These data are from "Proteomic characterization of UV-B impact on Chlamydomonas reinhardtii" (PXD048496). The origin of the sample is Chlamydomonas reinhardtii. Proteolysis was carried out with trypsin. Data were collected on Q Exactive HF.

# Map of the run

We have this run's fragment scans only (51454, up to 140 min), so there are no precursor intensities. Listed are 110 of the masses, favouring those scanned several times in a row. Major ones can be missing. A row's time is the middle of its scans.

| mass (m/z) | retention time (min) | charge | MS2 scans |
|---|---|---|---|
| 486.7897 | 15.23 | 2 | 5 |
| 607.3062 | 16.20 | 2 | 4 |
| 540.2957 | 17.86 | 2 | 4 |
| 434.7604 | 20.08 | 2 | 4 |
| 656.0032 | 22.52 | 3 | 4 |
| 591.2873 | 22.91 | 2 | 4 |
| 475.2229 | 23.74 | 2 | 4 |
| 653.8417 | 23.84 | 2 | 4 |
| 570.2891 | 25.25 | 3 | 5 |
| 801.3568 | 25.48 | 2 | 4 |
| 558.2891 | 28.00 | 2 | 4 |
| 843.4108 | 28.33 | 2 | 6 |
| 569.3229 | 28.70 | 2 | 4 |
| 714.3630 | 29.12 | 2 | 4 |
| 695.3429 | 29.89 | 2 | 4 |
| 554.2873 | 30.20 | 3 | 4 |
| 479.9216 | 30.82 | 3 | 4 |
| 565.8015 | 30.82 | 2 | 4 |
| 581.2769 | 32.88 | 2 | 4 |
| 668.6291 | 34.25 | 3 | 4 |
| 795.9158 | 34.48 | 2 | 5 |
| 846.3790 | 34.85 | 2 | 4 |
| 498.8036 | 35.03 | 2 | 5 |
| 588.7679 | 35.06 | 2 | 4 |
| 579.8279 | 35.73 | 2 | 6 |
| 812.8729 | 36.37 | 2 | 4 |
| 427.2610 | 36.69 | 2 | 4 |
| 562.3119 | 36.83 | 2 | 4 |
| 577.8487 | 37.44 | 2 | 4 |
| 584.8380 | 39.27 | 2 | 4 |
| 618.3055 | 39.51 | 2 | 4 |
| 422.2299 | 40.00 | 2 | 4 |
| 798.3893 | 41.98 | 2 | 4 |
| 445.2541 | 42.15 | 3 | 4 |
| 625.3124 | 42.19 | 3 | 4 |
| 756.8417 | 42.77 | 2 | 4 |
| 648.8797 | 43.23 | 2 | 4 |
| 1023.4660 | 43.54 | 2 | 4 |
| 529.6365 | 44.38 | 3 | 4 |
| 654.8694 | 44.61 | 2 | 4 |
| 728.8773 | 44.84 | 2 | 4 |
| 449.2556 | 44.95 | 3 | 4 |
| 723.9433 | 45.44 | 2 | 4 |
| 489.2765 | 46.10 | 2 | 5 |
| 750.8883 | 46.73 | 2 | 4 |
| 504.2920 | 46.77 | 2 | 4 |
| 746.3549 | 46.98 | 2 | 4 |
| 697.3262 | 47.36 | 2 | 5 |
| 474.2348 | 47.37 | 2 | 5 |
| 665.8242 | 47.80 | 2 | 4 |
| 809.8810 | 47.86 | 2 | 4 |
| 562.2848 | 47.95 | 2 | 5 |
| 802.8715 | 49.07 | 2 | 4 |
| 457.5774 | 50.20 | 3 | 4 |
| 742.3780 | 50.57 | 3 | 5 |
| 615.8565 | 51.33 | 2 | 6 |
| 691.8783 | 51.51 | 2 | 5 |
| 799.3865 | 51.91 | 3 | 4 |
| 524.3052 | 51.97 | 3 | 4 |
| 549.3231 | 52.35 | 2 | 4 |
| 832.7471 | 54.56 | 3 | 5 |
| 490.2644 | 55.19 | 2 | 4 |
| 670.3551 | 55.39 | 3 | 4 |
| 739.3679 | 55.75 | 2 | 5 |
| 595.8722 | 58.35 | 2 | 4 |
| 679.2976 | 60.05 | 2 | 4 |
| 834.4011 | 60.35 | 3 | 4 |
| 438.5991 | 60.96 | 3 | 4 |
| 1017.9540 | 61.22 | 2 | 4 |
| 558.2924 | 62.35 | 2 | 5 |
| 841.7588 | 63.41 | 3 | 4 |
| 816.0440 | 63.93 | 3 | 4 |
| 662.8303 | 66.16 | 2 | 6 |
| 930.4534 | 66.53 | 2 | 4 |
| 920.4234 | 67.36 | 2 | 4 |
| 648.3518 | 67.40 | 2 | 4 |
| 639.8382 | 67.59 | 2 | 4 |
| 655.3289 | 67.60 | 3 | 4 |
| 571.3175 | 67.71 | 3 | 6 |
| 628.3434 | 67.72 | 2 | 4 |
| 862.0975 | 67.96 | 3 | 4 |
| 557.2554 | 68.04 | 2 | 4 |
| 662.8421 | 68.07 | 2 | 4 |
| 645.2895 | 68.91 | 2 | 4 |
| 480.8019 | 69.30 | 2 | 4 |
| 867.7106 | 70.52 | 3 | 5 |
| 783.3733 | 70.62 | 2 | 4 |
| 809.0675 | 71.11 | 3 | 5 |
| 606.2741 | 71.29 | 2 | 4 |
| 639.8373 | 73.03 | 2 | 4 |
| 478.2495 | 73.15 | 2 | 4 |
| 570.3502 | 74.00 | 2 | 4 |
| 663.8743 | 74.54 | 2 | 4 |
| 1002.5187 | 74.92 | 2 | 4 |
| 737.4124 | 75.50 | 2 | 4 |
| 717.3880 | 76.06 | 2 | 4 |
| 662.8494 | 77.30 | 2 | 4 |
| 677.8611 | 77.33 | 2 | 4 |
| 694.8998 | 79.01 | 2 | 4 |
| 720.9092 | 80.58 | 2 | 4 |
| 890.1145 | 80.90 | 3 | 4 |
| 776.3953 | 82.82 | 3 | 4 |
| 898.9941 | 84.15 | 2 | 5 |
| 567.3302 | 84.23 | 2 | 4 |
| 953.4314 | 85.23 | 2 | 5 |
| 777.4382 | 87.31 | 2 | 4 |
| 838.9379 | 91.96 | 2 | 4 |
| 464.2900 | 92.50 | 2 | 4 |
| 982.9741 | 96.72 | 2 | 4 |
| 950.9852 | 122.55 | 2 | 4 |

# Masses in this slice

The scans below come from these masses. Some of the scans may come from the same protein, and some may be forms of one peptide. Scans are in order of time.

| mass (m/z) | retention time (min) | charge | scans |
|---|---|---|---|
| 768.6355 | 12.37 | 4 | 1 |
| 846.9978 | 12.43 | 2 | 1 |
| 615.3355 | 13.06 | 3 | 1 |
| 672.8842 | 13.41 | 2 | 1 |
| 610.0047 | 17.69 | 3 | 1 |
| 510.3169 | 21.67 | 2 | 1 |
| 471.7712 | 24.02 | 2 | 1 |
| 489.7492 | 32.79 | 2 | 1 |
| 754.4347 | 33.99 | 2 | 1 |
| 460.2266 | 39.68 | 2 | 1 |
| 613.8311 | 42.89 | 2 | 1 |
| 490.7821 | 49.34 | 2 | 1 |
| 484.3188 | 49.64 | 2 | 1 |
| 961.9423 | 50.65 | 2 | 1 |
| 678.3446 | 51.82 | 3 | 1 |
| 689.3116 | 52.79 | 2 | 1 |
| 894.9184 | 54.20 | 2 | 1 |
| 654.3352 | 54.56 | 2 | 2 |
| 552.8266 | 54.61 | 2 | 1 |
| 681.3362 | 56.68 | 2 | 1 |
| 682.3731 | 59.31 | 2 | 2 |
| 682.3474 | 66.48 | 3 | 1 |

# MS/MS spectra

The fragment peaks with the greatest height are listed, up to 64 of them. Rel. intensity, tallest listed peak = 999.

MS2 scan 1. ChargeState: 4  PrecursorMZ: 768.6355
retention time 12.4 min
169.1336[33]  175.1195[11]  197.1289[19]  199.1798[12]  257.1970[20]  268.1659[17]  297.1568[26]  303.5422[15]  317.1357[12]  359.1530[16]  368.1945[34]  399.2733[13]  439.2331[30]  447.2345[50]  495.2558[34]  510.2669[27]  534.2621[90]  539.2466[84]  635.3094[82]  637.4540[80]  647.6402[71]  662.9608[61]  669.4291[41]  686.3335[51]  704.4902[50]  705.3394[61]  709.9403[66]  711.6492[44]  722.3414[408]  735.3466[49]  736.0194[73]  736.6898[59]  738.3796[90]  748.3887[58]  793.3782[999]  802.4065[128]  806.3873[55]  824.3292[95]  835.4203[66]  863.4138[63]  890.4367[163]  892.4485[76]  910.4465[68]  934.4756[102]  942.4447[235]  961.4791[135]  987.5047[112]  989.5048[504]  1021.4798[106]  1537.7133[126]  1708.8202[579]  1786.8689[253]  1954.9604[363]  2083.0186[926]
Likeliest peptide: AKPGPTADPVQTEQQHTPAQPVASTSGSQR (prob. 90%)
Peaks accounted for:
169.1336[33] [int(PV-CO)]  175.1195[11] [y1]  197.1289[19] [int(PV)]  199.1798[12] [n/a]  257.1970[20] [n/a]  268.1659[17] [int(PVA)]  297.1568[26] [int(PAQ)]  303.5422[15] [n/a]  317.1357[12] [n/a]  359.1530[16] [int(QTE)]  368.1945[34] [n/a]  399.2733[13] [n/a]  439.2331[30] [n/a]  447.2345[50] [y4]  495.2558[34] [y10^2]  510.2669[27] [n/a]  534.2621[90] [y5]  539.2466[84] [int(PGPTAD)]  635.3094[82] [y6]  637.4540[80] [n/a]  647.6402[71] [n/a]  662.9608[61] [n/a]  669.4291[41] [n/a]  686.3335[51] [n/a]  704.4902[50] [n/a]  705.3394[61] [n/a]  709.9403[66] [n/a]  711.6492[44] [n/a]  722.3414[408] [y7]  735.3466[49] [n/a]  736.0194[73] [n/a]  736.6898[59] [n/a]  738.3796[90] [b8]  748.3887[58] [n/a]  793.3782[999] [y8]  802.4065[128] [n/a]  806.3873[55] [n/a]  824.3292[95] [n/a]  835.4203[66] [n/a]  863.4138[63] [n/a]  890.4367[163] [y17^2]  892.4485[76] [y9]  910.4465[68] [n/a]  934.4756[102] [n/a]  942.4447[235] [n/a]  961.4791[135] [n/a]  987.5047[112] [n/a]  989.5048[504] [y10]  1021.4798[106] [n/a]  1537.7133[126] [n/a]  1708.8202[579] [n/a]  1786.8689[253] [b17]  1954.9604[363] [b19]  2083.0186[926] [b20]

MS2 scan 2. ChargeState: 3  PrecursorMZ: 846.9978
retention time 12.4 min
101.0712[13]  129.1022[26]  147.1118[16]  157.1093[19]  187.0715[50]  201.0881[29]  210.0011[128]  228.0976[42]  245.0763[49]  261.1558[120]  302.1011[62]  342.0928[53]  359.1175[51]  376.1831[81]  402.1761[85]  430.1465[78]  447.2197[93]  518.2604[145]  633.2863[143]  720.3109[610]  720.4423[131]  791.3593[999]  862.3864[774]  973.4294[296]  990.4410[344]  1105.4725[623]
Likeliest peptide: SSAEDEDEAADADQDQAASDAADGGK (prob. 90%)
Peaks accounted for:
101.0712[13] [immonium Q]  129.1022[26] [y1-H2O]  147.1118[16] [y1]  157.1093[19] [n/a]  187.0715[50] [int(AD)]  201.0881[29] [int(AE)]  210.0011[128] [n/a]  228.0976[42] [b3-H2O]  245.0763[49] [int(ED)]  261.1558[120] [y3]  302.1011[62] [n/a]  342.0928[53] [n/a]  359.1175[51] [int(DQD)]  376.1831[81] [y4]  402.1761[85] [n/a]  430.1465[78] [n/a]  447.2197[93] [y5]  518.2604[145] [y6]  633.2863[143] [y7]  720.3109[610] [y8]  720.4423[131] [n/a]  791.3593[999] [y9]  862.3864[774] [y10]  973.4294[296] [y11-NH3]  990.4410[344] [y11]  1105.4725[623] [y12]

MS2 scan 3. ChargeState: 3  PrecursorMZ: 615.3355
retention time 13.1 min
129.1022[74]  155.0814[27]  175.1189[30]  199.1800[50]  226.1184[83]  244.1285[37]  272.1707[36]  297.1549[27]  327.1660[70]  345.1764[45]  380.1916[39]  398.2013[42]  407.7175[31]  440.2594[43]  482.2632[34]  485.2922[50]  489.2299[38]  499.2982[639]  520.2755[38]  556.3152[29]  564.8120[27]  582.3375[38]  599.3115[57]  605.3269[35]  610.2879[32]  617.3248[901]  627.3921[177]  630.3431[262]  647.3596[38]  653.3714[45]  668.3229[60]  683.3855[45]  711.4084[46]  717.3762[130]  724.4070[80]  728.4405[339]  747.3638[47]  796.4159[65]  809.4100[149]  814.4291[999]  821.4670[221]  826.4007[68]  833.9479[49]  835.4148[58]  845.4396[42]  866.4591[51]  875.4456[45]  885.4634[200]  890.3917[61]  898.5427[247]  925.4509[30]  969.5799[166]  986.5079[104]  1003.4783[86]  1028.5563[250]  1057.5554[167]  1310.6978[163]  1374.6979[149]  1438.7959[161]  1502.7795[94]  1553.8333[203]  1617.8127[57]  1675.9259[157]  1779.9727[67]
Likeliest peptide: ILDKM(+15.99)EEAGLTKPVQR (prob. 99%)
Peaks accounted for:
129.1022[74] [n/a]  155.0814[27] [n/a]  175.1189[30] [y1]  199.1800[50] [a2]  226.1184[83] [n/a]  244.1285[37] [int(DK)]  272.1707[36] [n/a]  297.1549[27] [n/a]  327.1660[70] [n/a]  345.1764[45] [n/a]  380.1916[39] [n/a]  398.2013[42] [n/a]  407.7175[31] [n/a]  440.2594[43] [n/a]  482.2632[34] [y4-NH3]  485.2922[50] [y9^2]  489.2299[38] [n/a]  499.2982[639] [y4]  520.2755[38] [n/a]  556.3152[29] [n/a]  564.8120[27] [n/a]  582.3375[38] [n/a]  599.3115[57] [b5-H2O]  605.3269[35] [y11-H2O^2]  610.2879[32] [n/a]  617.3248[901] [b5]  627.3921[177] [y5]  630.3431[262] [n/a]  647.3596[38] [n/a]  653.3714[45] [n/a]  668.3229[60] [n/a]  683.3855[45] [n/a]  711.4084[46] [y6-NH3]  717.3762[130] [n/a]  724.4070[80] [n/a]  728.4405[339] [y6]  747.3638[47] [n/a]  796.4159[65] [n/a]  809.4100[149] [y14^2]  814.4291[999] [n/a]  821.4670[221] [n/a]  826.4007[68] [n/a]  833.9479[49] [n/a]  835.4148[58] [n/a]  845.4396[42] [n/a]  866.4591[51] [n/a]  875.4456[45] [n/a]  885.4634[200] [n/a]  890.3917[61] [n/a]  898.5427[247] [y8]  925.4509[30] [n/a]  969.5799[166] [y9]  986.5079[104] [n/a]  1003.4783[86] [b9]  1028.5563[250] [n/a]  1057.5554[167] [n/a]  1310.6978[163] [y12-CH4SO]  1374.6979[149] [y12]  1438.7959[161] [y13-CH4SO]  1502.7795[94] [y13]  1553.8333[203] [n/a]  1617.8127[57] [y14]  1675.9259[157] [n/a]  1779.9727[67] [n/a]

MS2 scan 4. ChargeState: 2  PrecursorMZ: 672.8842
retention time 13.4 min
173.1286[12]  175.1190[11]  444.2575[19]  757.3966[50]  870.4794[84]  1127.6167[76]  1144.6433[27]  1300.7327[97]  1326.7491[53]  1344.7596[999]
Likeliest peptide: TVTGVLSSRPTAR (prob. 90%)
Peaks accounted for:
173.1286[12] [a2]  175.1190[11] [y1]  444.2575[19] [y4]  757.3966[50] [y7-NH3]  870.4794[84] [y8-NH3]  1127.6167[76] [y11-NH3]  1144.6433[27] [y11]  1300.7327[97] [n/a]  1326.7491[53] [n/a]  1344.7596[999] [p]

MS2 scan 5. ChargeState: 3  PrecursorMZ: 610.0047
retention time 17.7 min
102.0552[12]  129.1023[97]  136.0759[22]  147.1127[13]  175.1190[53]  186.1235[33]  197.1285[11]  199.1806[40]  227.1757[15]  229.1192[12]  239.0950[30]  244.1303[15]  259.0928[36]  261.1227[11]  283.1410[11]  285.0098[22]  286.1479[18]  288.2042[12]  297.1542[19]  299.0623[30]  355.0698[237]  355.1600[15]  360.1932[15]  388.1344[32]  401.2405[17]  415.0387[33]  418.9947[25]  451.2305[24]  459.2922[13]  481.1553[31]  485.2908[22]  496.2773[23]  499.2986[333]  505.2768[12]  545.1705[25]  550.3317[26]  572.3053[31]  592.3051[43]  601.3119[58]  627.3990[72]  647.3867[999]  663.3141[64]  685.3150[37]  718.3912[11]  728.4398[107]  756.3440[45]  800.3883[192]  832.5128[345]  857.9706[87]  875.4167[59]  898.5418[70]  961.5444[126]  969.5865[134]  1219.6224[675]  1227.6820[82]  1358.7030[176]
Against scan 3, the neutral mass is about 15.99 Da lighter. The peaks in common include scan 3's y1, y4, y5, y6, y8, y9 and y9^2. Shifted by that mass: scan 3's y12 to 1358.7030.
Likeliest peptide: ILDKMEEAGLTKPVQR (prob. 99%)
Peaks accounted for:
102.0552[12] [immonium E]  129.1023[97] [n/a]  136.0759[22] [n/a]  147.1127[13] [n/a]  175.1190[53] [y1]  186.1235[33] [n/a]  197.1285[11] [n/a]  199.1806[40] [a2]  227.1757[15] [b2]  229.1192[12] [n/a]  239.0950[30] [n/a]  244.1303[15] [n/a]  259.0928[36] [n/a]  261.1227[11] [n/a]  283.1410[11] [n/a]  285.0098[22] [n/a]  286.1479[18] [y2-NH3]  288.2042[12] [n/a]  297.1542[19] [n/a]  299.0623[30] [n/a]  355.0698[237] [n/a]  355.1600[15] [n/a]  360.1932[15] [n/a]  388.1344[32] [n/a]  401.2405[17] [n/a]  415.0387[33] [n/a]  418.9947[25] [n/a]  451.2305[24] [n/a]  459.2922[13] [n/a]  481.1553[31] [n/a]  485.2908[22] [y9^2]  496.2773[23] [y13^3]  499.2986[333] [y4]  505.2768[12] [n/a]  545.1705[25] [n/a]  550.3317[26] [n/a]  572.3053[31] [n/a]  592.3051[43] [b11-H2O^2]  601.3119[58] [b11^2]  627.3990[72] [y5]  647.3867[999] [n/a]  663.3141[64] [n/a]  685.3150[37] [n/a]  718.3912[11] [n/a]  728.4398[107] [y6]  756.3440[45] [n/a]  800.3883[192] [n/a]  832.5128[345] [n/a]  857.9706[87] [y15^2]  875.4167[59] [n/a]  898.5418[70] [y8]  961.5444[126] [n/a]  969.5865[134] [y9]  1219.6224[675] [n/a]  1227.6820[82] [y11]  1358.7030[176] [y12]

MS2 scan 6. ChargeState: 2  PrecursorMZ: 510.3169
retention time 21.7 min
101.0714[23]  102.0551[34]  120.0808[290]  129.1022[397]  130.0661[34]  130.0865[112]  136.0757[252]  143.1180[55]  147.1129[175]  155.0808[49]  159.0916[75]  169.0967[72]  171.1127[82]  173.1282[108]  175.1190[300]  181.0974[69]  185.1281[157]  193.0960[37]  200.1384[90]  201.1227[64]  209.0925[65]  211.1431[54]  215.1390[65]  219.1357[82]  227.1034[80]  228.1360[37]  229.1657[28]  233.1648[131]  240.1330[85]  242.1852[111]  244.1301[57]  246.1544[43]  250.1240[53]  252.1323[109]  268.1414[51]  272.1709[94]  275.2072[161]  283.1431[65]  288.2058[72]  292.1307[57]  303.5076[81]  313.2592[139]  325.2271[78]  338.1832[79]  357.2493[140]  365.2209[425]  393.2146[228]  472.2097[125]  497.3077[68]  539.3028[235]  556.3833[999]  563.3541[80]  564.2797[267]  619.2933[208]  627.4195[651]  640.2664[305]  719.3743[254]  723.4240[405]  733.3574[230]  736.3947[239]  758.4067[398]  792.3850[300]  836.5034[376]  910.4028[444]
Likeliest peptide: (-17.03)-QPALAPALKK (prob. 98%)
Peaks accounted for:
101.0714[23] [immonium Q]  102.0551[34] [n/a]  120.0808[290] [n/a]  129.1022[397] [y1-H2O]  130.0661[34] [n/a]  130.0865[112] [y1-NH3]  136.0757[252] [n/a]  143.1180[55] [n/a]  147.1129[175] [y1]  155.0808[49] [n/a]  159.0916[75] [n/a]  169.0967[72] [n/a]  171.1127[82] [n/a]  173.1282[108] [n/a]  175.1190[300] [n/a]  181.0974[69] [a2]  185.1281[157] [n/a]  193.0960[37] [n/a]  200.1384[90] [n/a]  201.1227[64] [n/a]  209.0925[65] [b2]  211.1431[54] [n/a]  215.1390[65] [n/a]  219.1357[82] [n/a]  227.1034[80] [n/a]  228.1360[37] [n/a]  229.1657[28] [n/a]  233.1648[131] [n/a]  240.1330[85] [int(APA)]  242.1852[111] [n/a]  244.1301[57] [n/a]  246.1544[43] [n/a]  250.1240[53] [n/a]  252.1323[109] [a3]  268.1414[51] [n/a]  272.1709[94] [n/a]  275.2072[161] [y2]  283.1431[65] [n/a]  288.2058[72] [n/a]  292.1307[57] [n/a]  303.5076[81] [n/a]  313.2592[139] [n/a]  325.2271[78] [n/a]  338.1832[79] [n/a]  357.2493[140] [n/a]  365.2209[425] [a4]  393.2146[228] [b4]  472.2097[125] [n/a]  497.3077[68] [n/a]  539.3028[235] [n/a]  556.3833[999] [y5]  563.3541[80] [n/a]  564.2797[267] [n/a]  619.2933[208] [n/a]  627.4195[651] [y6]  640.2664[305] [n/a]  719.3743[254] [n/a]  723.4240[405] [n/a]  733.3574[230] [n/a]  736.3947[239] [n/a]  758.4067[398] [n/a]  792.3850[300] [n/a]  836.5034[376] [n/a]  910.4028[444] [n/a]

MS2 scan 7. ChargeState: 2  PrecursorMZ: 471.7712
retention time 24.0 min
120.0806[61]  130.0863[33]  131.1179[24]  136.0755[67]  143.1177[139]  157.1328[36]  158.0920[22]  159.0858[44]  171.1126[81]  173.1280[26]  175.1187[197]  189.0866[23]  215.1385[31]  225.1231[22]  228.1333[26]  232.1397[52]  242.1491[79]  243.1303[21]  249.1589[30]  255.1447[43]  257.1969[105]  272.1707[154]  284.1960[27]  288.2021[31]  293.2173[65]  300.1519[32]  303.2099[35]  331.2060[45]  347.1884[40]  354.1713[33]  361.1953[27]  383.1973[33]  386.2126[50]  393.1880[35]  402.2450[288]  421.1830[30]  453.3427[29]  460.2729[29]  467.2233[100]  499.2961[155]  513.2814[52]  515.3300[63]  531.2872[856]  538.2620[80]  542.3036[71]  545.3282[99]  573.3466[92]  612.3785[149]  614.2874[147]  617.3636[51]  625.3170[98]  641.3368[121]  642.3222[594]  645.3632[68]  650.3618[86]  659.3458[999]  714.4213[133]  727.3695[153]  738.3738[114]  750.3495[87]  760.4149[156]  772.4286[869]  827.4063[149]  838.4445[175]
Likeliest peptide: GILQEAVGR (prob. 99%)
Peaks accounted for:
120.0806[61] [n/a]  130.0863[33] [n/a]  131.1179[24] [n/a]  136.0755[67] [n/a]  143.1177[139] [a2]  157.1328[36] [n/a]  158.0920[22] [y1-NH3]  159.0858[44] [n/a]  171.1126[81] [b2]  173.1280[26] [n/a]  175.1187[197] [y1]  189.0866[23] [n/a]  215.1385[31] [n/a]  225.1231[22] [n/a]  228.1333[26] [int(AVG)]  232.1397[52] [y2]  242.1491[79] [int(LQ)]  243.1303[21] [n/a]  249.1589[30] [n/a]  255.1447[43] [n/a]  257.1969[105] [n/a]  272.1707[154] [n/a]  284.1960[27] [b3]  288.2021[31] [n/a]  293.2173[65] [n/a]  300.1519[32] [int(EAV)]  303.2099[35] [n/a]  331.2060[45] [y3]  347.1884[40] [n/a]  354.1713[33] [n/a]  361.1953[27] [n/a]  383.1973[33] [n/a]  386.2126[50] [n/a]  393.1880[35] [n/a]  402.2450[288] [y4]  421.1830[30] [n/a]  453.3427[29] [n/a]  460.2729[29] [n/a]  467.2233[100] [n/a]  499.2961[155] [n/a]  513.2814[52] [y5-H2O]  515.3300[63] [n/a]  531.2872[856] [y5]  538.2620[80] [n/a]  542.3036[71] [n/a]  545.3282[99] [n/a]  573.3466[92] [n/a]  612.3785[149] [n/a]  614.2874[147] [n/a]  617.3636[51] [n/a]  625.3170[98] [n/a]  641.3368[121] [y6-H2O]  642.3222[594] [y6-NH3]  645.3632[68] [n/a]  650.3618[86] [n/a]  659.3458[999] [y6]  714.4213[133] [n/a]  727.3695[153] [n/a]  738.3738[114] [n/a]  750.3495[87] [n/a]  760.4149[156] [n/a]  772.4286[869] [y7]  827.4063[149] [n/a]  838.4445[175] [n/a]

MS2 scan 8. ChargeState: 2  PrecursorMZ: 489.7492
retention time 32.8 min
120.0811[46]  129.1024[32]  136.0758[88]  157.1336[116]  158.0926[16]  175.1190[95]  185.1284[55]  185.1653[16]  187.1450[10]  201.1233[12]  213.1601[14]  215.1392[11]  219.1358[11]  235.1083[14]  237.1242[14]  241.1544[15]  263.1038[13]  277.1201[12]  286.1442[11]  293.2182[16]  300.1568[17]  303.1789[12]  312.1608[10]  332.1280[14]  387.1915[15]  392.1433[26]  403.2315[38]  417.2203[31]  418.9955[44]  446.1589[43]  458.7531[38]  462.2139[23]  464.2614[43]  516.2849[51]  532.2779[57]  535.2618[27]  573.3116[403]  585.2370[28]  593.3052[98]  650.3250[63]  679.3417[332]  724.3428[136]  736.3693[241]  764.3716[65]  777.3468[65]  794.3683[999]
Likeliest peptide: AIDFEIDR (prob. 99%)
Peaks accounted for:
120.0811[46] [immonium F]  129.1024[32] [n/a]  136.0758[88] [n/a]  157.1336[116] [a2]  158.0926[16] [y1-NH3]  175.1190[95] [y1]  185.1284[55] [b2]  185.1653[16] [n/a]  187.1450[10] [n/a]  201.1233[12] [n/a]  213.1601[14] [n/a]  215.1392[11] [n/a]  219.1358[11] [n/a]  235.1083[14] [int(DF-CO)]  237.1242[14] [n/a]  241.1544[15] [n/a]  263.1038[13] [int(DF)]  277.1201[12] [int(FE)]  286.1442[11] [n/a]  293.2182[16] [n/a]  300.1568[17] [b3]  303.1789[12] [n/a]  312.1608[10] [n/a]  332.1280[14] [n/a]  387.1915[15] [n/a]  392.1433[26] [int(DFE)]  403.2315[38] [y3]  417.2203[31] [n/a]  418.9955[44] [n/a]  446.1589[43] [n/a]  458.7531[38] [n/a]  462.2139[23] [n/a]  464.2614[43] [n/a]  516.2849[51] [n/a]  532.2779[57] [y4]  535.2618[27] [n/a]  573.3116[403] [n/a]  585.2370[28] [n/a]  593.3052[98] [n/a]  650.3250[63] [n/a]  679.3417[332] [y5]  724.3428[136] [n/a]  736.3693[241] [n/a]  764.3716[65] [n/a]  777.3468[65] [y6-NH3]  794.3683[999] [y6]

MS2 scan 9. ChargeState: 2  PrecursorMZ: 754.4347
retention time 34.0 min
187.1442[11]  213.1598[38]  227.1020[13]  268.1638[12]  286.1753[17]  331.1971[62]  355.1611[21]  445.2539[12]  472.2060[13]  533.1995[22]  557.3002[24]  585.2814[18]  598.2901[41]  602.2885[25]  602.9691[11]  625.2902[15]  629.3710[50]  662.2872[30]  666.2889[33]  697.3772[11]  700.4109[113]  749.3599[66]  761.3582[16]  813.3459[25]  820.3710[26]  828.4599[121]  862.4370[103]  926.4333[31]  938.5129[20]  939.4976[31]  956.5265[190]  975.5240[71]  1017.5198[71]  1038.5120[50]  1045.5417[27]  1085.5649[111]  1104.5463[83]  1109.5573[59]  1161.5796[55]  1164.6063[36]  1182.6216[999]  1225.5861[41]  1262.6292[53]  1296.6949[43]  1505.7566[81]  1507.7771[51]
Likeliest peptide: LVIPEQQAALQAAR (prob. 99%)
Peaks accounted for:
187.1442[11] [n/a]  213.1598[38] [b2]  227.1020[13] [int(PE)]  268.1638[12] [n/a]  286.1753[17] [n/a]  331.1971[62] [n/a]  355.1611[21] [int(PEQ)]  445.2539[12] [y4]  472.2060[13] [n/a]  533.1995[22] [n/a]  557.3002[24] [n/a]  585.2814[18] [n/a]  598.2901[41] [n/a]  602.2885[25] [n/a]  602.9691[11] [n/a]  625.2902[15] [int(PEQQAA)]  629.3710[50] [y6]  662.2872[30] [n/a]  666.2889[33] [n/a]  697.3772[11] [n/a]  700.4109[113] [y7]  749.3599[66] [n/a]  761.3582[16] [n/a]  813.3459[25] [n/a]  820.3710[26] [n/a]  828.4599[121] [y8]  862.4370[103] [n/a]  926.4333[31] [n/a]  938.5129[20] [n/a]  939.4976[31] [y9-NH3]  956.5265[190] [y9]  975.5240[71] [n/a]  1017.5198[71] [n/a]  1038.5120[50] [n/a]  1045.5417[27] [n/a]  1085.5649[111] [y10]  1104.5463[83] [n/a]  1109.5573[59] [n/a]  1161.5796[55] [n/a]  1164.6063[36] [y11-H2O]  1182.6216[999] [y11]  1225.5861[41] [n/a]  1262.6292[53] [n/a]  1296.6949[43] [n/a]  1505.7566[81] [n/a]  1507.7771[51] [n/a]

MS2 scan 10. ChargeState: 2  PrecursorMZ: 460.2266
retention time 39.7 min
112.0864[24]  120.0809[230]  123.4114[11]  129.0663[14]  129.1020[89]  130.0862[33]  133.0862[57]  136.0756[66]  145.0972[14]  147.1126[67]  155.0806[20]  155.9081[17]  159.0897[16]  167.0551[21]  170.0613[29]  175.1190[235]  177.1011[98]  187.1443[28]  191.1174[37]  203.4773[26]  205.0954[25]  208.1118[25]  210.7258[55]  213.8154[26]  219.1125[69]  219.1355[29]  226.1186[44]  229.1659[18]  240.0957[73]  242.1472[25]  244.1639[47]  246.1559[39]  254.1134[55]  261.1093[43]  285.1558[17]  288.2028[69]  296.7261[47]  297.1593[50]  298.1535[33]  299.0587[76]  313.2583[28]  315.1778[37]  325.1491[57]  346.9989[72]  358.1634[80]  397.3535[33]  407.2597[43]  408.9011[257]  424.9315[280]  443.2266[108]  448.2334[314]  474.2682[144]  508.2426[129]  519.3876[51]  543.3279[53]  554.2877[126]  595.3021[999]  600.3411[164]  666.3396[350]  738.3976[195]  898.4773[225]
Likeliest peptide: (-17.03)-QAAAFC(+57.02)LR (prob. 99%)
Peaks accounted for:
112.0864[24] [immonium R-NH3]  120.0809[230] [immonium F]  123.4114[11] [n/a]  129.0663[14] [n/a]  129.1020[89] [n/a]  130.0862[33] [n/a]  133.0862[57] [n/a]  136.0756[66] [n/a]  145.0972[14] [n/a]  147.1126[67] [n/a]  155.0806[20] [a2]  155.9081[17] [n/a]  159.0897[16] [n/a]  167.0551[21] [n/a]  170.0613[29] [n/a]  175.1190[235] [y1]  177.1011[98] [n/a]  187.1443[28] [n/a]  191.1174[37] [int(AF-CO)]  203.4773[26] [n/a]  205.0954[25] [n/a]  208.1118[25] [n/a]  210.7258[55] [n/a]  213.8154[26] [n/a]  219.1125[69] [int(AF)]  219.1355[29] [n/a]  226.1186[44] [a3]  229.1659[18] [n/a]  240.0957[73] [n/a]  242.1472[25] [n/a]  244.1639[47] [n/a]  246.1559[39] [n/a]  254.1134[55] [b3]  261.1093[43] [n/a]  285.1558[17] [n/a]  288.2028[69] [y2]  296.7261[47] [n/a]  297.1593[50] [n/a]  298.1535[33] [y4^2]  299.0587[76] [n/a]  313.2583[28] [n/a]  315.1778[37] [n/a]  325.1491[57] [b4]  346.9989[72] [n/a]  358.1634[80] [n/a]  397.3535[33] [n/a]  407.2597[43] [n/a]  408.9011[257] [n/a]  424.9315[280] [n/a]  443.2266[108] [n/a]  448.2334[314] [y3]  474.2682[144] [n/a]  508.2426[129] [n/a]  519.3876[51] [n/a]  543.3279[53] [n/a]  554.2877[126] [n/a]  595.3021[999] [y4]  600.3411[164] [n/a]  666.3396[350] [y5]  738.3976[195] [n/a]  898.4773[225] [n/a]

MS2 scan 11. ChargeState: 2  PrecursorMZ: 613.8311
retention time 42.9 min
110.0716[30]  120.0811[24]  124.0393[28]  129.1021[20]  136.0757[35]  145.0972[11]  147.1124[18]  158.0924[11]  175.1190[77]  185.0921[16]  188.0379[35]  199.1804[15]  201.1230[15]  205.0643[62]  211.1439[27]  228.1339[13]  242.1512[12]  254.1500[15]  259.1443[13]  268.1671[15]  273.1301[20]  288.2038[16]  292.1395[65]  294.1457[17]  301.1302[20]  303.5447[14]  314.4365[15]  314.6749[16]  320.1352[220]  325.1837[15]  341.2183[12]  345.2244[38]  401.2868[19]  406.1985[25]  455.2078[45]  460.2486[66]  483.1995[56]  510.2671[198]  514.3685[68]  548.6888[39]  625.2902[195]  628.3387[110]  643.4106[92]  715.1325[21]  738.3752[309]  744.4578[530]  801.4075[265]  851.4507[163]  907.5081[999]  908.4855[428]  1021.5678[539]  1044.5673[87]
Likeliest peptide: (-17.03)-QAHYTEILLR (prob. 99%)
Peaks accounted for:
110.0716[30] [immonium H]  120.0811[24] [n/a]  124.0393[28] [n/a]  129.1021[20] [n/a]  136.0757[35] [immonium Y]  145.0972[11] [n/a]  147.1124[18] [n/a]  158.0924[11] [y1-NH3]  175.1190[77] [y1]  185.0921[16] [n/a]  188.0379[35] [n/a]  199.1804[15] [n/a]  201.1230[15] [n/a]  205.0643[62] [n/a]  211.1439[27] [n/a]  228.1339[13] [n/a]  242.1512[12] [n/a]  254.1500[15] [n/a]  259.1443[13] [n/a]  268.1671[15] [n/a]  273.1301[20] [n/a]  288.2038[16] [y2]  292.1395[65] [a3]  294.1457[17] [n/a]  301.1302[20] [int(HY)]  303.5447[14] [n/a]  314.4365[15] [n/a]  314.6749[16] [n/a]  320.1352[220] [b3]  325.1837[15] [n/a]  341.2183[12] [n/a]  345.2244[38] [n/a]  401.2868[19] [y3]  406.1985[25] [n/a]  455.2078[45] [n/a]  460.2486[66] [n/a]  483.1995[56] [b4]  510.2671[198] [n/a]  514.3685[68] [y4]  548.6888[39] [n/a]  625.2902[195] [n/a]  628.3387[110] [n/a]  643.4106[92] [y5]  715.1325[21] [n/a]  738.3752[309] [n/a]  744.4578[530] [y6]  801.4075[265] [n/a]  851.4507[163] [n/a]  907.5081[999] [y7]  908.4855[428] [n/a]  1021.5678[539] [n/a]  1044.5673[87] [y8]

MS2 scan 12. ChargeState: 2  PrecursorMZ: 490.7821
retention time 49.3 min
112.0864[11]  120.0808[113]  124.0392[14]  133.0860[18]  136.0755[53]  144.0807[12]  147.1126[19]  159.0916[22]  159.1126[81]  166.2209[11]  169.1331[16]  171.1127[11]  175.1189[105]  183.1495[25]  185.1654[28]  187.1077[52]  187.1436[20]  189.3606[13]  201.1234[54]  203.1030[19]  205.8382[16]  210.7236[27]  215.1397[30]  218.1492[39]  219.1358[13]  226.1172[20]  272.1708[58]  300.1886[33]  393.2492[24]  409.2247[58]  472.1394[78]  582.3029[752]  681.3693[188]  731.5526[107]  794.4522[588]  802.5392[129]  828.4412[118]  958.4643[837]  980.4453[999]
Likeliest peptide: SVLVPYFR (prob. 99%)
Peaks accounted for:
112.0864[11] [immonium R-NH3]  120.0808[113] [immonium F]  124.0392[14] [n/a]  133.0860[18] [n/a]  136.0755[53] [immonium Y]  144.0807[12] [n/a]  147.1126[19] [n/a]  159.0916[22] [n/a]  159.1126[81] [a2]  166.2209[11] [n/a]  169.1331[16] [n/a]  171.1127[11] [n/a]  175.1189[105] [y1]  183.1495[25] [n/a]  185.1654[28] [n/a]  187.1077[52] [b2]  187.1436[20] [n/a]  189.3606[13] [n/a]  201.1234[54] [n/a]  203.1030[19] [n/a]  205.8382[16] [n/a]  210.7236[27] [n/a]  215.1397[30] [n/a]  218.1492[39] [n/a]  219.1358[13] [n/a]  226.1172[20] [n/a]  272.1708[58] [n/a]  300.1886[33] [b3]  393.2492[24] [n/a]  409.2247[58] [n/a]  472.1394[78] [n/a]  582.3029[752] [y4]  681.3693[188] [y5]  731.5526[107] [n/a]  794.4522[588] [y6]  802.5392[129] [n/a]  828.4412[118] [n/a]  958.4643[837] [n/a]  980.4453[999] [n/a]

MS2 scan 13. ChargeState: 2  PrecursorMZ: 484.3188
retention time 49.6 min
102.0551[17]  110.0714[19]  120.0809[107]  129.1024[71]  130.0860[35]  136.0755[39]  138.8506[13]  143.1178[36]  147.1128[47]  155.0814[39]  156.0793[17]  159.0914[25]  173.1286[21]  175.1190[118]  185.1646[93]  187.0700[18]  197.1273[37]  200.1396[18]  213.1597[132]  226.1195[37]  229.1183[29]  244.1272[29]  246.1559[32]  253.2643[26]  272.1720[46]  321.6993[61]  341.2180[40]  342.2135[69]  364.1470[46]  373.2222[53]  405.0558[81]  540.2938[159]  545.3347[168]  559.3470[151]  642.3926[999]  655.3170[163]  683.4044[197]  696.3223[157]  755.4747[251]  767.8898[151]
Likeliest peptide: VLLPTVLGR (prob. 99%)
Peaks accounted for:
102.0551[17] [n/a]  110.0714[19] [n/a]  120.0809[107] [n/a]  129.1024[71] [n/a]  130.0860[35] [n/a]  136.0755[39] [n/a]  138.8506[13] [n/a]  143.1178[36] [n/a]  147.1128[47] [n/a]  155.0814[39] [n/a]  156.0793[17] [n/a]  159.0914[25] [n/a]  173.1286[21] [n/a]  175.1190[118] [y1]  185.1646[93] [a2]  187.0700[18] [n/a]  197.1273[37] [n/a]  200.1396[18] [n/a]  213.1597[132] [b2]  226.1195[37] [n/a]  229.1183[29] [n/a]  244.1272[29] [n/a]  246.1559[32] [n/a]  253.2643[26] [n/a]  272.1720[46] [n/a]  321.6993[61] [y6^2]  341.2180[40] [n/a]  342.2135[69] [n/a]  364.1470[46] [n/a]  373.2222[53] [n/a]  405.0558[81] [n/a]  540.2938[159] [n/a]  545.3347[168] [y5]  559.3470[151] [n/a]  642.3926[999] [y6]  655.3170[163] [n/a]  683.4044[197] [n/a]  696.3223[157] [n/a]  755.4747[251] [y7]  767.8898[151] [n/a]

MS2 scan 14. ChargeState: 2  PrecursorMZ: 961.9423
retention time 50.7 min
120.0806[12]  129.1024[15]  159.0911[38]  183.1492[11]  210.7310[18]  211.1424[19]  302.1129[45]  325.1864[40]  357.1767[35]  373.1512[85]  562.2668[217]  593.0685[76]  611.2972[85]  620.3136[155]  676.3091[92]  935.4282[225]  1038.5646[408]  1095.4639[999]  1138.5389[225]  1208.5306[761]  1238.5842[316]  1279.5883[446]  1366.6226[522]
Likeliest peptide: LAWDASAIC(+57.02)SNNPSFGGR (prob. 90%)
Peaks accounted for:
120.0806[12] [immonium F]  129.1024[15] [n/a]  159.0911[38] [immonium W]  183.1492[11] [n/a]  210.7310[18] [n/a]  211.1424[19] [n/a]  302.1129[45] [int(WD)]  325.1864[40] [n/a]  357.1767[35] [n/a]  373.1512[85] [int(AWD)]  562.2668[217] [n/a]  593.0685[76] [n/a]  611.2972[85] [n/a]  620.3136[155] [y6]  676.3091[92] [n/a]  935.4282[225] [y9]  1038.5646[408] [n/a]  1095.4639[999] [y10]  1138.5389[225] [n/a]  1208.5306[761] [y11]  1238.5842[316] [n/a]  1279.5883[446] [y12]  1366.6226[522] [y13]

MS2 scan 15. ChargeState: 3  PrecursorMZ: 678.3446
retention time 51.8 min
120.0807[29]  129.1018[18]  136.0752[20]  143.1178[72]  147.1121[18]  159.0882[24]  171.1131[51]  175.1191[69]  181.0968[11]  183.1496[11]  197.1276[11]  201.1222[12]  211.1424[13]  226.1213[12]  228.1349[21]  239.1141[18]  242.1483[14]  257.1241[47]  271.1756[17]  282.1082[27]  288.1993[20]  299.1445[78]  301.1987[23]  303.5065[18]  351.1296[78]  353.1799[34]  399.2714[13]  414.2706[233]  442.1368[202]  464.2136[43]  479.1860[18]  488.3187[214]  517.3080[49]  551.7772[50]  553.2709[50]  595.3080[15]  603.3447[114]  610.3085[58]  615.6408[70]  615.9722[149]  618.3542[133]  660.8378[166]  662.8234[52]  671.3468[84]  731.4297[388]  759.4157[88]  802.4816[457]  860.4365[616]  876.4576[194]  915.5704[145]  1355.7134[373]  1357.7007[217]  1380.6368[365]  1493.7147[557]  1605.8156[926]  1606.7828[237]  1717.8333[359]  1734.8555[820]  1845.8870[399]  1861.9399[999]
Likeliest peptide: AVQQLLSNPEAGAEDTVLR with a sodium ion in place of a proton (+21.982 Da) (unlocalised) (prob. 90%)
Peaks accounted for:
120.0807[29] [n/a]  129.1018[18] [n/a]  136.0752[20] [n/a]  143.1178[72] [a2]  147.1121[18] [n/a]  159.0882[24] [n/a]  171.1131[51] [b2]  175.1191[69] [y1]  181.0968[11] [n/a]  183.1496[11] [n/a]  197.1276[11] [n/a]  201.1222[12] [int(LS)]  211.1424[13] [n/a]  226.1213[12] [n/a]  228.1349[21] [int(VQ)]  239.1141[18] [n/a]  242.1483[14] [int(QL)]  257.1241[47] [int(QQ)]  271.1756[17] [a3]  282.1082[27] [n/a]  288.1993[20] [y2]  299.1445[78] [n/a]  301.1987[23] [n/a]  303.5065[18] [n/a]  351.1296[78] [n/a]  353.1799[34] [n/a]  399.2714[13] [n/a]  414.2706[233] [n/a]  442.1368[202] [n/a]  464.2136[43] [n/a]  479.1860[18] [n/a]  488.3187[214] [y4]  517.3080[49] [n/a]  551.7772[50] [n/a]  553.2709[50] [n/a]  595.3080[15] [n/a]  603.3447[114] [y5]  610.3085[58] [n/a]  615.6408[70] [n/a]  615.9722[149] [n/a]  618.3542[133] [n/a]  660.8378[166] [n/a]  662.8234[52] [n/a]  671.3468[84] [n/a]  731.4297[388] [n/a]  759.4157[88] [n/a]  802.4816[457] [n/a]  860.4365[616] [y8]  876.4576[194] [n/a]  915.5704[145] [n/a]  1355.7134[373] [n/a]  1357.7007[217] [n/a]  1380.6368[365] [y13]  1493.7147[557] [y14]  1605.8156[926] [n/a]  1606.7828[237] [y15]  1717.8333[359] [y16-NH3]  1734.8555[820] [y16]  1845.8870[399] [y17-NH3]  1861.9399[999] [n/a]

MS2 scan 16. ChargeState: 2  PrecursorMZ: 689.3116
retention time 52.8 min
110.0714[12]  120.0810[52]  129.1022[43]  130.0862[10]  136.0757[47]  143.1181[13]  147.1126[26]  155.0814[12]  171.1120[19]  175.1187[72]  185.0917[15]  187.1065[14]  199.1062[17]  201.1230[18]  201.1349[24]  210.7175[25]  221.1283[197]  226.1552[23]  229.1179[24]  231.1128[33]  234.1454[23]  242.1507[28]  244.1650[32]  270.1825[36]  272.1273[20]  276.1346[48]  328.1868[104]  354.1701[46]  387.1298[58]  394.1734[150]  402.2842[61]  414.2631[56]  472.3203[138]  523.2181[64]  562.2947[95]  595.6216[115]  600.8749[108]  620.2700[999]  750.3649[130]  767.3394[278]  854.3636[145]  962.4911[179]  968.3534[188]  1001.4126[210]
Likeliest peptide: TFQFSFPEC(+57.02)SK (prob. 99%)
Peaks accounted for:
110.0714[12] [n/a]  120.0810[52] [immonium F]  129.1022[43] [y1-H2O]  130.0862[10] [y1-NH3]  136.0757[47] [n/a]  143.1181[13] [n/a]  147.1126[26] [y1]  155.0814[12] [n/a]  171.1120[19] [n/a]  175.1187[72] [n/a]  185.0917[15] [n/a]  187.1065[14] [n/a]  199.1062[17] [n/a]  201.1230[18] [n/a]  201.1349[24] [n/a]  210.7175[25] [n/a]  221.1283[197] [a2]  226.1552[23] [n/a]  229.1179[24] [n/a]  231.1128[33] [b2-H2O]  234.1454[23] [y2]  242.1507[28] [n/a]  244.1650[32] [n/a]  270.1825[36] [n/a]  272.1273[20] [n/a]  276.1346[48] [int(FQ)]  328.1868[104] [n/a]  354.1701[46] [n/a]  387.1298[58] [int(PEC(+57.02))]  394.1734[150] [y3]  402.2842[61] [n/a]  414.2631[56] [n/a]  472.3203[138] [n/a]  523.2181[64] [y4]  562.2947[95] [n/a]  595.6216[115] [n/a]  600.8749[108] [n/a]  620.2700[999] [y5]  750.3649[130] [n/a]  767.3394[278] [y6]  854.3636[145] [y7]  962.4911[179] [n/a]  968.3534[188] [n/a]  1001.4126[210] [n/a]

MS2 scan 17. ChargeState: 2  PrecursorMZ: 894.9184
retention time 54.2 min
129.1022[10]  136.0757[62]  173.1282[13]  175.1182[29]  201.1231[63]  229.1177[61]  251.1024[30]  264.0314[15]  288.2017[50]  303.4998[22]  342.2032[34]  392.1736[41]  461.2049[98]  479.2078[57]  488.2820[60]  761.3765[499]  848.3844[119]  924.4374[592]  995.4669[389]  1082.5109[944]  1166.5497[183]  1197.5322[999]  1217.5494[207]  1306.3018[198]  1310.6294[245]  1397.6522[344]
Likeliest peptide: DLYSLDSAYGSEAELR (prob. 99%)
Peaks accounted for:
129.1022[10] [n/a]  136.0757[62] [immonium Y]  173.1282[13] [n/a]  175.1182[29] [y1]  201.1231[63] [a2]  229.1177[61] [b2]  251.1024[30] [int(YS)]  264.0314[15] [n/a]  288.2017[50] [y2]  303.4998[22] [n/a]  342.2032[34] [n/a]  392.1736[41] [n/a]  461.2049[98] [b4-H2O]  479.2078[57] [b4]  488.2820[60] [y4]  761.3765[499] [y7]  848.3844[119] [n/a]  924.4374[592] [y8]  995.4669[389] [y9]  1082.5109[944] [y10]  1166.5497[183] [n/a]  1197.5322[999] [y11]  1217.5494[207] [n/a]  1306.3018[198] [n/a]  1310.6294[245] [y12]  1397.6522[344] [y13]

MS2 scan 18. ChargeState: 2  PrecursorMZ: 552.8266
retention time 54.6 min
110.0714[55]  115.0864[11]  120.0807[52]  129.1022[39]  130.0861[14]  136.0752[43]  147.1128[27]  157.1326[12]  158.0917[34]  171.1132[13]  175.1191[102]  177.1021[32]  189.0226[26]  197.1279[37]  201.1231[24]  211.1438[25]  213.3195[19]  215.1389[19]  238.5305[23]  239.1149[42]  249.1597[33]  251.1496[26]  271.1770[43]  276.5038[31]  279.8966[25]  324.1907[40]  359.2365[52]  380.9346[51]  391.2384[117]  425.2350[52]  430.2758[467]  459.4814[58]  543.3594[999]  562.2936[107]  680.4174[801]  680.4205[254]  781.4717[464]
Likeliest peptide: (-17.03)-QVLTHLAALR (prob. 90%)
Peaks accounted for:
110.0714[55] [immonium H]  115.0864[11] [n/a]  120.0807[52] [n/a]  129.1022[39] [n/a]  130.0861[14] [n/a]  136.0752[43] [n/a]  147.1128[27] [n/a]  157.1326[12] [n/a]  158.0917[34] [y1-NH3]  171.1132[13] [n/a]  175.1191[102] [y1]  177.1021[32] [n/a]  189.0226[26] [n/a]  197.1279[37] [int(LT-H2O)]  201.1231[24] [n/a]  211.1438[25] [n/a]  213.3195[19] [n/a]  215.1389[19] [int(LT)]  238.5305[23] [n/a]  239.1149[42] [int(TH)]  249.1597[33] [n/a]  251.1496[26] [int(HL)]  271.1770[43] [y2-NH3]  276.5038[31] [n/a]  279.8966[25] [n/a]  324.1907[40] [b3]  359.2365[52] [y3]  380.9346[51] [n/a]  391.2384[117] [y7^2]  425.2350[52] [b4]  430.2758[467] [y4]  459.4814[58] [n/a]  543.3594[999] [y5]  562.2936[107] [b5]  680.4174[801] [n/a]  680.4205[254] [y6]  781.4717[464] [y7]

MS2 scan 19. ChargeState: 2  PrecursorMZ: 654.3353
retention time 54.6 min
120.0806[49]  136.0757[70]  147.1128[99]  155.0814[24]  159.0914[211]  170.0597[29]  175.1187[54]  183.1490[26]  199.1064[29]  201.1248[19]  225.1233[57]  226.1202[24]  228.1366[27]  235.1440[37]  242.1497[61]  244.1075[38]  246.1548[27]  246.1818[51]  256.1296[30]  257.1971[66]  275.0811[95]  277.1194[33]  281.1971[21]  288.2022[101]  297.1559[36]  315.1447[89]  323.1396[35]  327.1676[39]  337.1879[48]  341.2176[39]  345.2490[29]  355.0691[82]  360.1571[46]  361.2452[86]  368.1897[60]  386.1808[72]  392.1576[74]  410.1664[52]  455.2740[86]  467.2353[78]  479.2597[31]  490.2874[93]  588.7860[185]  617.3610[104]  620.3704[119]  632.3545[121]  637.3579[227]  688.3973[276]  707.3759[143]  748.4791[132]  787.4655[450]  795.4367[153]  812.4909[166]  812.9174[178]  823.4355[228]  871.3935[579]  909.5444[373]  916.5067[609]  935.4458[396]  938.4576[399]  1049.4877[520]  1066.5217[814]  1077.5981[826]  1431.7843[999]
Likeliest peptide: LQQDWFETIK (prob. 99%)
Peaks accounted for:
120.0806[49] [immonium F]  136.0757[70] [n/a]  147.1128[99] [y1]  155.0814[24] [n/a]  159.0914[211] [immonium W]  170.0597[29] [n/a]  175.1187[54] [n/a]  183.1490[26] [n/a]  199.1064[29] [n/a]  201.1248[19] [n/a]  225.1233[57] [b2-NH3]  226.1202[24] [n/a]  228.1366[27] [n/a]  235.1440[37] [n/a]  242.1497[61] [b2]  244.1075[38] [n/a]  246.1548[27] [n/a]  246.1818[51] [n/a]  256.1296[30] [n/a]  257.1971[66] [n/a]  275.0811[95] [n/a]  277.1194[33] [n/a]  281.1971[21] [n/a]  288.2022[101] [n/a]  297.1559[36] [n/a]  315.1447[89] [n/a]  323.1396[35] [n/a]  327.1676[39] [n/a]  337.1879[48] [n/a]  341.2176[39] [n/a]  345.2490[29] [n/a]  355.0691[82] [n/a]  360.1571[46] [n/a]  361.2452[86] [y3]  368.1897[60] [n/a]  386.1808[72] [n/a]  392.1576[74] [n/a]  410.1664[52] [n/a]  455.2740[86] [n/a]  467.2353[78] [n/a]  479.2597[31] [n/a]  490.2874[93] [y4]  588.7860[185] [y9-H2O^2]  617.3610[104] [n/a]  620.3704[119] [n/a]  632.3545[121] [n/a]  637.3579[227] [y5]  688.3973[276] [n/a]  707.3759[143] [n/a]  748.4791[132] [n/a]  787.4655[450] [n/a]  795.4367[153] [n/a]  812.4909[166] [n/a]  812.9174[178] [n/a]  823.4355[228] [y6]  871.3935[579] [n/a]  909.5444[373] [n/a]  916.5067[609] [n/a]  935.4458[396] [n/a]  938.4576[399] [y7]  1049.4877[520] [y8-NH3]  1066.5217[814] [y8]  1077.5981[826] [n/a]  1431.7843[999] [n/a]

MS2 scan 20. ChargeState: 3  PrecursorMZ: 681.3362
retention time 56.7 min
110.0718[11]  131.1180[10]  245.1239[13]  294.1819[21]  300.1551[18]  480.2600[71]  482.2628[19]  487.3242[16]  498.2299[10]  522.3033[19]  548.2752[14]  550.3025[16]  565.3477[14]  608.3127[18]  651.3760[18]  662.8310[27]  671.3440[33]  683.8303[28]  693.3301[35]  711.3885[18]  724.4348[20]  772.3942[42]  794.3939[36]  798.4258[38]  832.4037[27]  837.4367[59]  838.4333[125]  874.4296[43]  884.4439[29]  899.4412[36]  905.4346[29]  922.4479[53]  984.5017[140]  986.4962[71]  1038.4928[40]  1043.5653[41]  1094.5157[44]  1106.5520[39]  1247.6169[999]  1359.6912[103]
Likeliest peptide: no reliable match

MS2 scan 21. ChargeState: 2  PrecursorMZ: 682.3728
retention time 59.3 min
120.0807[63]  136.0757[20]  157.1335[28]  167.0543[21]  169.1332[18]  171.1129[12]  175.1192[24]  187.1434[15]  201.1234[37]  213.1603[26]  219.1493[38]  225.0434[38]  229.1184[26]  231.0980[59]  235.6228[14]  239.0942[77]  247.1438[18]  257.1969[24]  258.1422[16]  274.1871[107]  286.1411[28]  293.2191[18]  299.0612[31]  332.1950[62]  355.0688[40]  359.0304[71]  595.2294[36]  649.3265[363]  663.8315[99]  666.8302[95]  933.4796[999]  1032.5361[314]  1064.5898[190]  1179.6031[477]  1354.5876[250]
Likeliest peptide: AIFVGNLPYDVR (prob. 99%)
Peaks accounted for:
120.0807[63] [immonium F]  136.0757[20] [immonium Y]  157.1335[28] [a2]  167.0543[21] [n/a]  169.1332[18] [n/a]  171.1129[12] [n/a]  175.1192[24] [y1]  187.1434[15] [n/a]  201.1234[37] [n/a]  213.1603[26] [n/a]  219.1493[38] [int(FV-CO)]  225.0434[38] [n/a]  229.1184[26] [n/a]  231.0980[59] [n/a]  235.6228[14] [n/a]  239.0942[77] [n/a]  247.1438[18] [int(FV)]  257.1969[24] [n/a]  258.1422[16] [n/a]  274.1871[107] [y2]  286.1411[28] [n/a]  293.2191[18] [n/a]  299.0612[31] [n/a]  332.1950[62] [b3]  355.0688[40] [n/a]  359.0304[71] [n/a]  595.2294[36] [n/a]  649.3265[363] [y5]  663.8315[99] [n/a]  666.8302[95] [n/a]  933.4796[999] [y8]  1032.5361[314] [y9]  1064.5898[190] [n/a]  1179.6031[477] [y10]  1354.5876[250] [n/a]

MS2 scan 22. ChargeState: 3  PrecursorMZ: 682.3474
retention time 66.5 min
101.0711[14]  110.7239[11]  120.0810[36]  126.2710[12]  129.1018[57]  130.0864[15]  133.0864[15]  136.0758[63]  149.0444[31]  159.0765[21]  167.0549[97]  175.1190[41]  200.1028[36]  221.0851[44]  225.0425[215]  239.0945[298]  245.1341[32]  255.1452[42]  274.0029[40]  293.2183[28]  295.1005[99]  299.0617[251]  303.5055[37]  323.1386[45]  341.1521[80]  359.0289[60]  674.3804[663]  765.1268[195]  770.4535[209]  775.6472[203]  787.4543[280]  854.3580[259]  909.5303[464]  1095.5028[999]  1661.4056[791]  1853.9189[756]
Likeliest peptide: (-17.03)-QAEQERELQYISTTLPR (prob. 90%)
Peaks accounted for:
101.0711[14] [immonium Q]  110.7239[11] [n/a]  120.0810[36] [n/a]  126.2710[12] [n/a]  129.1018[57] [n/a]  130.0864[15] [n/a]  133.0864[15] [n/a]  136.0758[63] [immonium Y]  149.0444[31] [n/a]  159.0765[21] [n/a]  167.0549[97] [n/a]  175.1190[41] [y1]  200.1028[36] [n/a]  221.0851[44] [n/a]  225.0425[215] [n/a]  239.0945[298] [n/a]  245.1341[32] [n/a]  255.1452[42] [y2-NH3]  274.0029[40] [n/a]  293.2183[28] [n/a]  295.1005[99] [n/a]  299.0617[251] [n/a]  303.5055[37] [n/a]  323.1386[45] [n/a]  341.1521[80] [n/a]  359.0289[60] [n/a]  674.3804[663] [y6]  765.1268[195] [n/a]  770.4535[209] [n/a]  775.6472[203] [n/a]  787.4543[280] [y7]  854.3580[259] [b7]  909.5303[464] [n/a]  1095.5028[999] [b9]  1661.4056[791] [n/a]  1853.9189[756] [n/a]

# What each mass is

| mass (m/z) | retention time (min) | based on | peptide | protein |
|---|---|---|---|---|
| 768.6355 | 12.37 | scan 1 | AKPGPTADPVQTEQQHTPAQPVASTSGSQR | Uncharacterized protein (A0A2K3CPQ6) |
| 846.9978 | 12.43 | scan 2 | SSAEDEDEAADADQDQAASDAADGGK | BP28 C-terminal domain-containing protein (A0A2K3D6D3) |
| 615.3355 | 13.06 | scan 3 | ILDKM(+15.99)EEAGLTKPVQR | ABC transporter domain-containing protein (A0A2K3D802) |
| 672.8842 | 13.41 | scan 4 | TVTGVLSSRPTAR | ABC transporter domain-containing protein (A0A2K3D802) |
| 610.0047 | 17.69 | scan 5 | ILDKMEEAGLTKPVQR | ABC transporter domain-containing protein (A0A2K3D802) |
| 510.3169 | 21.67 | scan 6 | (-17.03)-QPALAPALKK | BP28 C-terminal domain-containing protein (A0A2K3D6D3) |
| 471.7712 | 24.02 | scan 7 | GILQEAVGR | Alpha-amylase (A0A2K3DGK5) |
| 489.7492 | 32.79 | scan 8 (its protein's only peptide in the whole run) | AIDFEIDR | Uncharacterized protein (A0A2K3CYF3) (rests on one peptide) |
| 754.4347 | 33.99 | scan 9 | LVIPEQQAALQAAR | Uncharacterized protein (A0A2K3E7Y7) |
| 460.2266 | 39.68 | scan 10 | (-17.03)-QAAAFC(+57.02)LR | Sperm-associated antigen 6 (A0A2K3DEG1) |
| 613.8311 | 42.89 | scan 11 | (-17.03)-QAHYTEILLR | Haloacid dehalogenase (A0A2K3DNW2) |
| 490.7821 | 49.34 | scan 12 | SVLVPYFR | BP28 C-terminal domain-containing protein (A0A2K3D6D3) |
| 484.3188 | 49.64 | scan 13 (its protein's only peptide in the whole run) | VLLPTVLGR | C2 NT-type domain-containing protein (A0A2K3DAU8) (rests on one peptide) |
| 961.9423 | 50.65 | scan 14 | LAWDASAIC(+57.02)SNNPSFGGR | Alpha-amylase (A0A2K3DGK5) |
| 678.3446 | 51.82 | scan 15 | AVQQLLSNPEAGAEDTVLR + a sodium ion in place of a proton (+21.982 Da) (site open) | Uncharacterized protein (A8J5Y7) |
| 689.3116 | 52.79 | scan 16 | TFQFSFPEC(+57.02)SK | ABC transporter domain-containing protein (A0A2K3D802) |
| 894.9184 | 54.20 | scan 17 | DLYSLDSAYGSEAELR | Alpha-amylase (A0A2K3DGK5) |
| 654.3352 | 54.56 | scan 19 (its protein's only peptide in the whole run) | LQQDWFETIK | Uncharacterized protein (A8J1X1) (rests on one peptide) |
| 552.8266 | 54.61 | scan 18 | (-17.03)-QVLTHLAALR | BP28 C-terminal domain-containing protein (A0A2K3D6D3) |
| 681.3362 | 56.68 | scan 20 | not assigned | - |
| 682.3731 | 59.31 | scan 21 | AIFVGNLPYDVR | RRM domain-containing protein (A8J8W6) |
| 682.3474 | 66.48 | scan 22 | (-17.03)-QAEQERELQYISTTLPR | Uncharacterized protein (A0A2K3CPQ6) |

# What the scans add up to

- Scans 1 and 22: 2 peptides of Uncharacterized protein (CHLRE_17g712400v5, A0A2K3CPQ6). These scans cover residues 38-84 of its 359 residues.
- Scans 2, 6, 12 and 18: 4 peptides of BP28 C-terminal domain-containing protein (CHLRE_12g548000v5, A0A2K3D6D3). These scans cover residues 17-26, 990-999, 1476-1501 and 2275-2282 of its 2536 residues.
- Scans 3, 4, 5 and 16: 3 peptides of ABC transporter domain-containing protein (CHLRE_11g467781v5, A0A2K3D802). These scans cover residues 53-65, 344-359 and 362-372 of its 605 residues.
- Scans 7, 14 and 17: 3 peptides of Alpha-amylase (CHLRE_08g362450v5, A0A2K3DGK5). These scans cover residues 359-374, 414-431 and 544-552 of its 706 residues.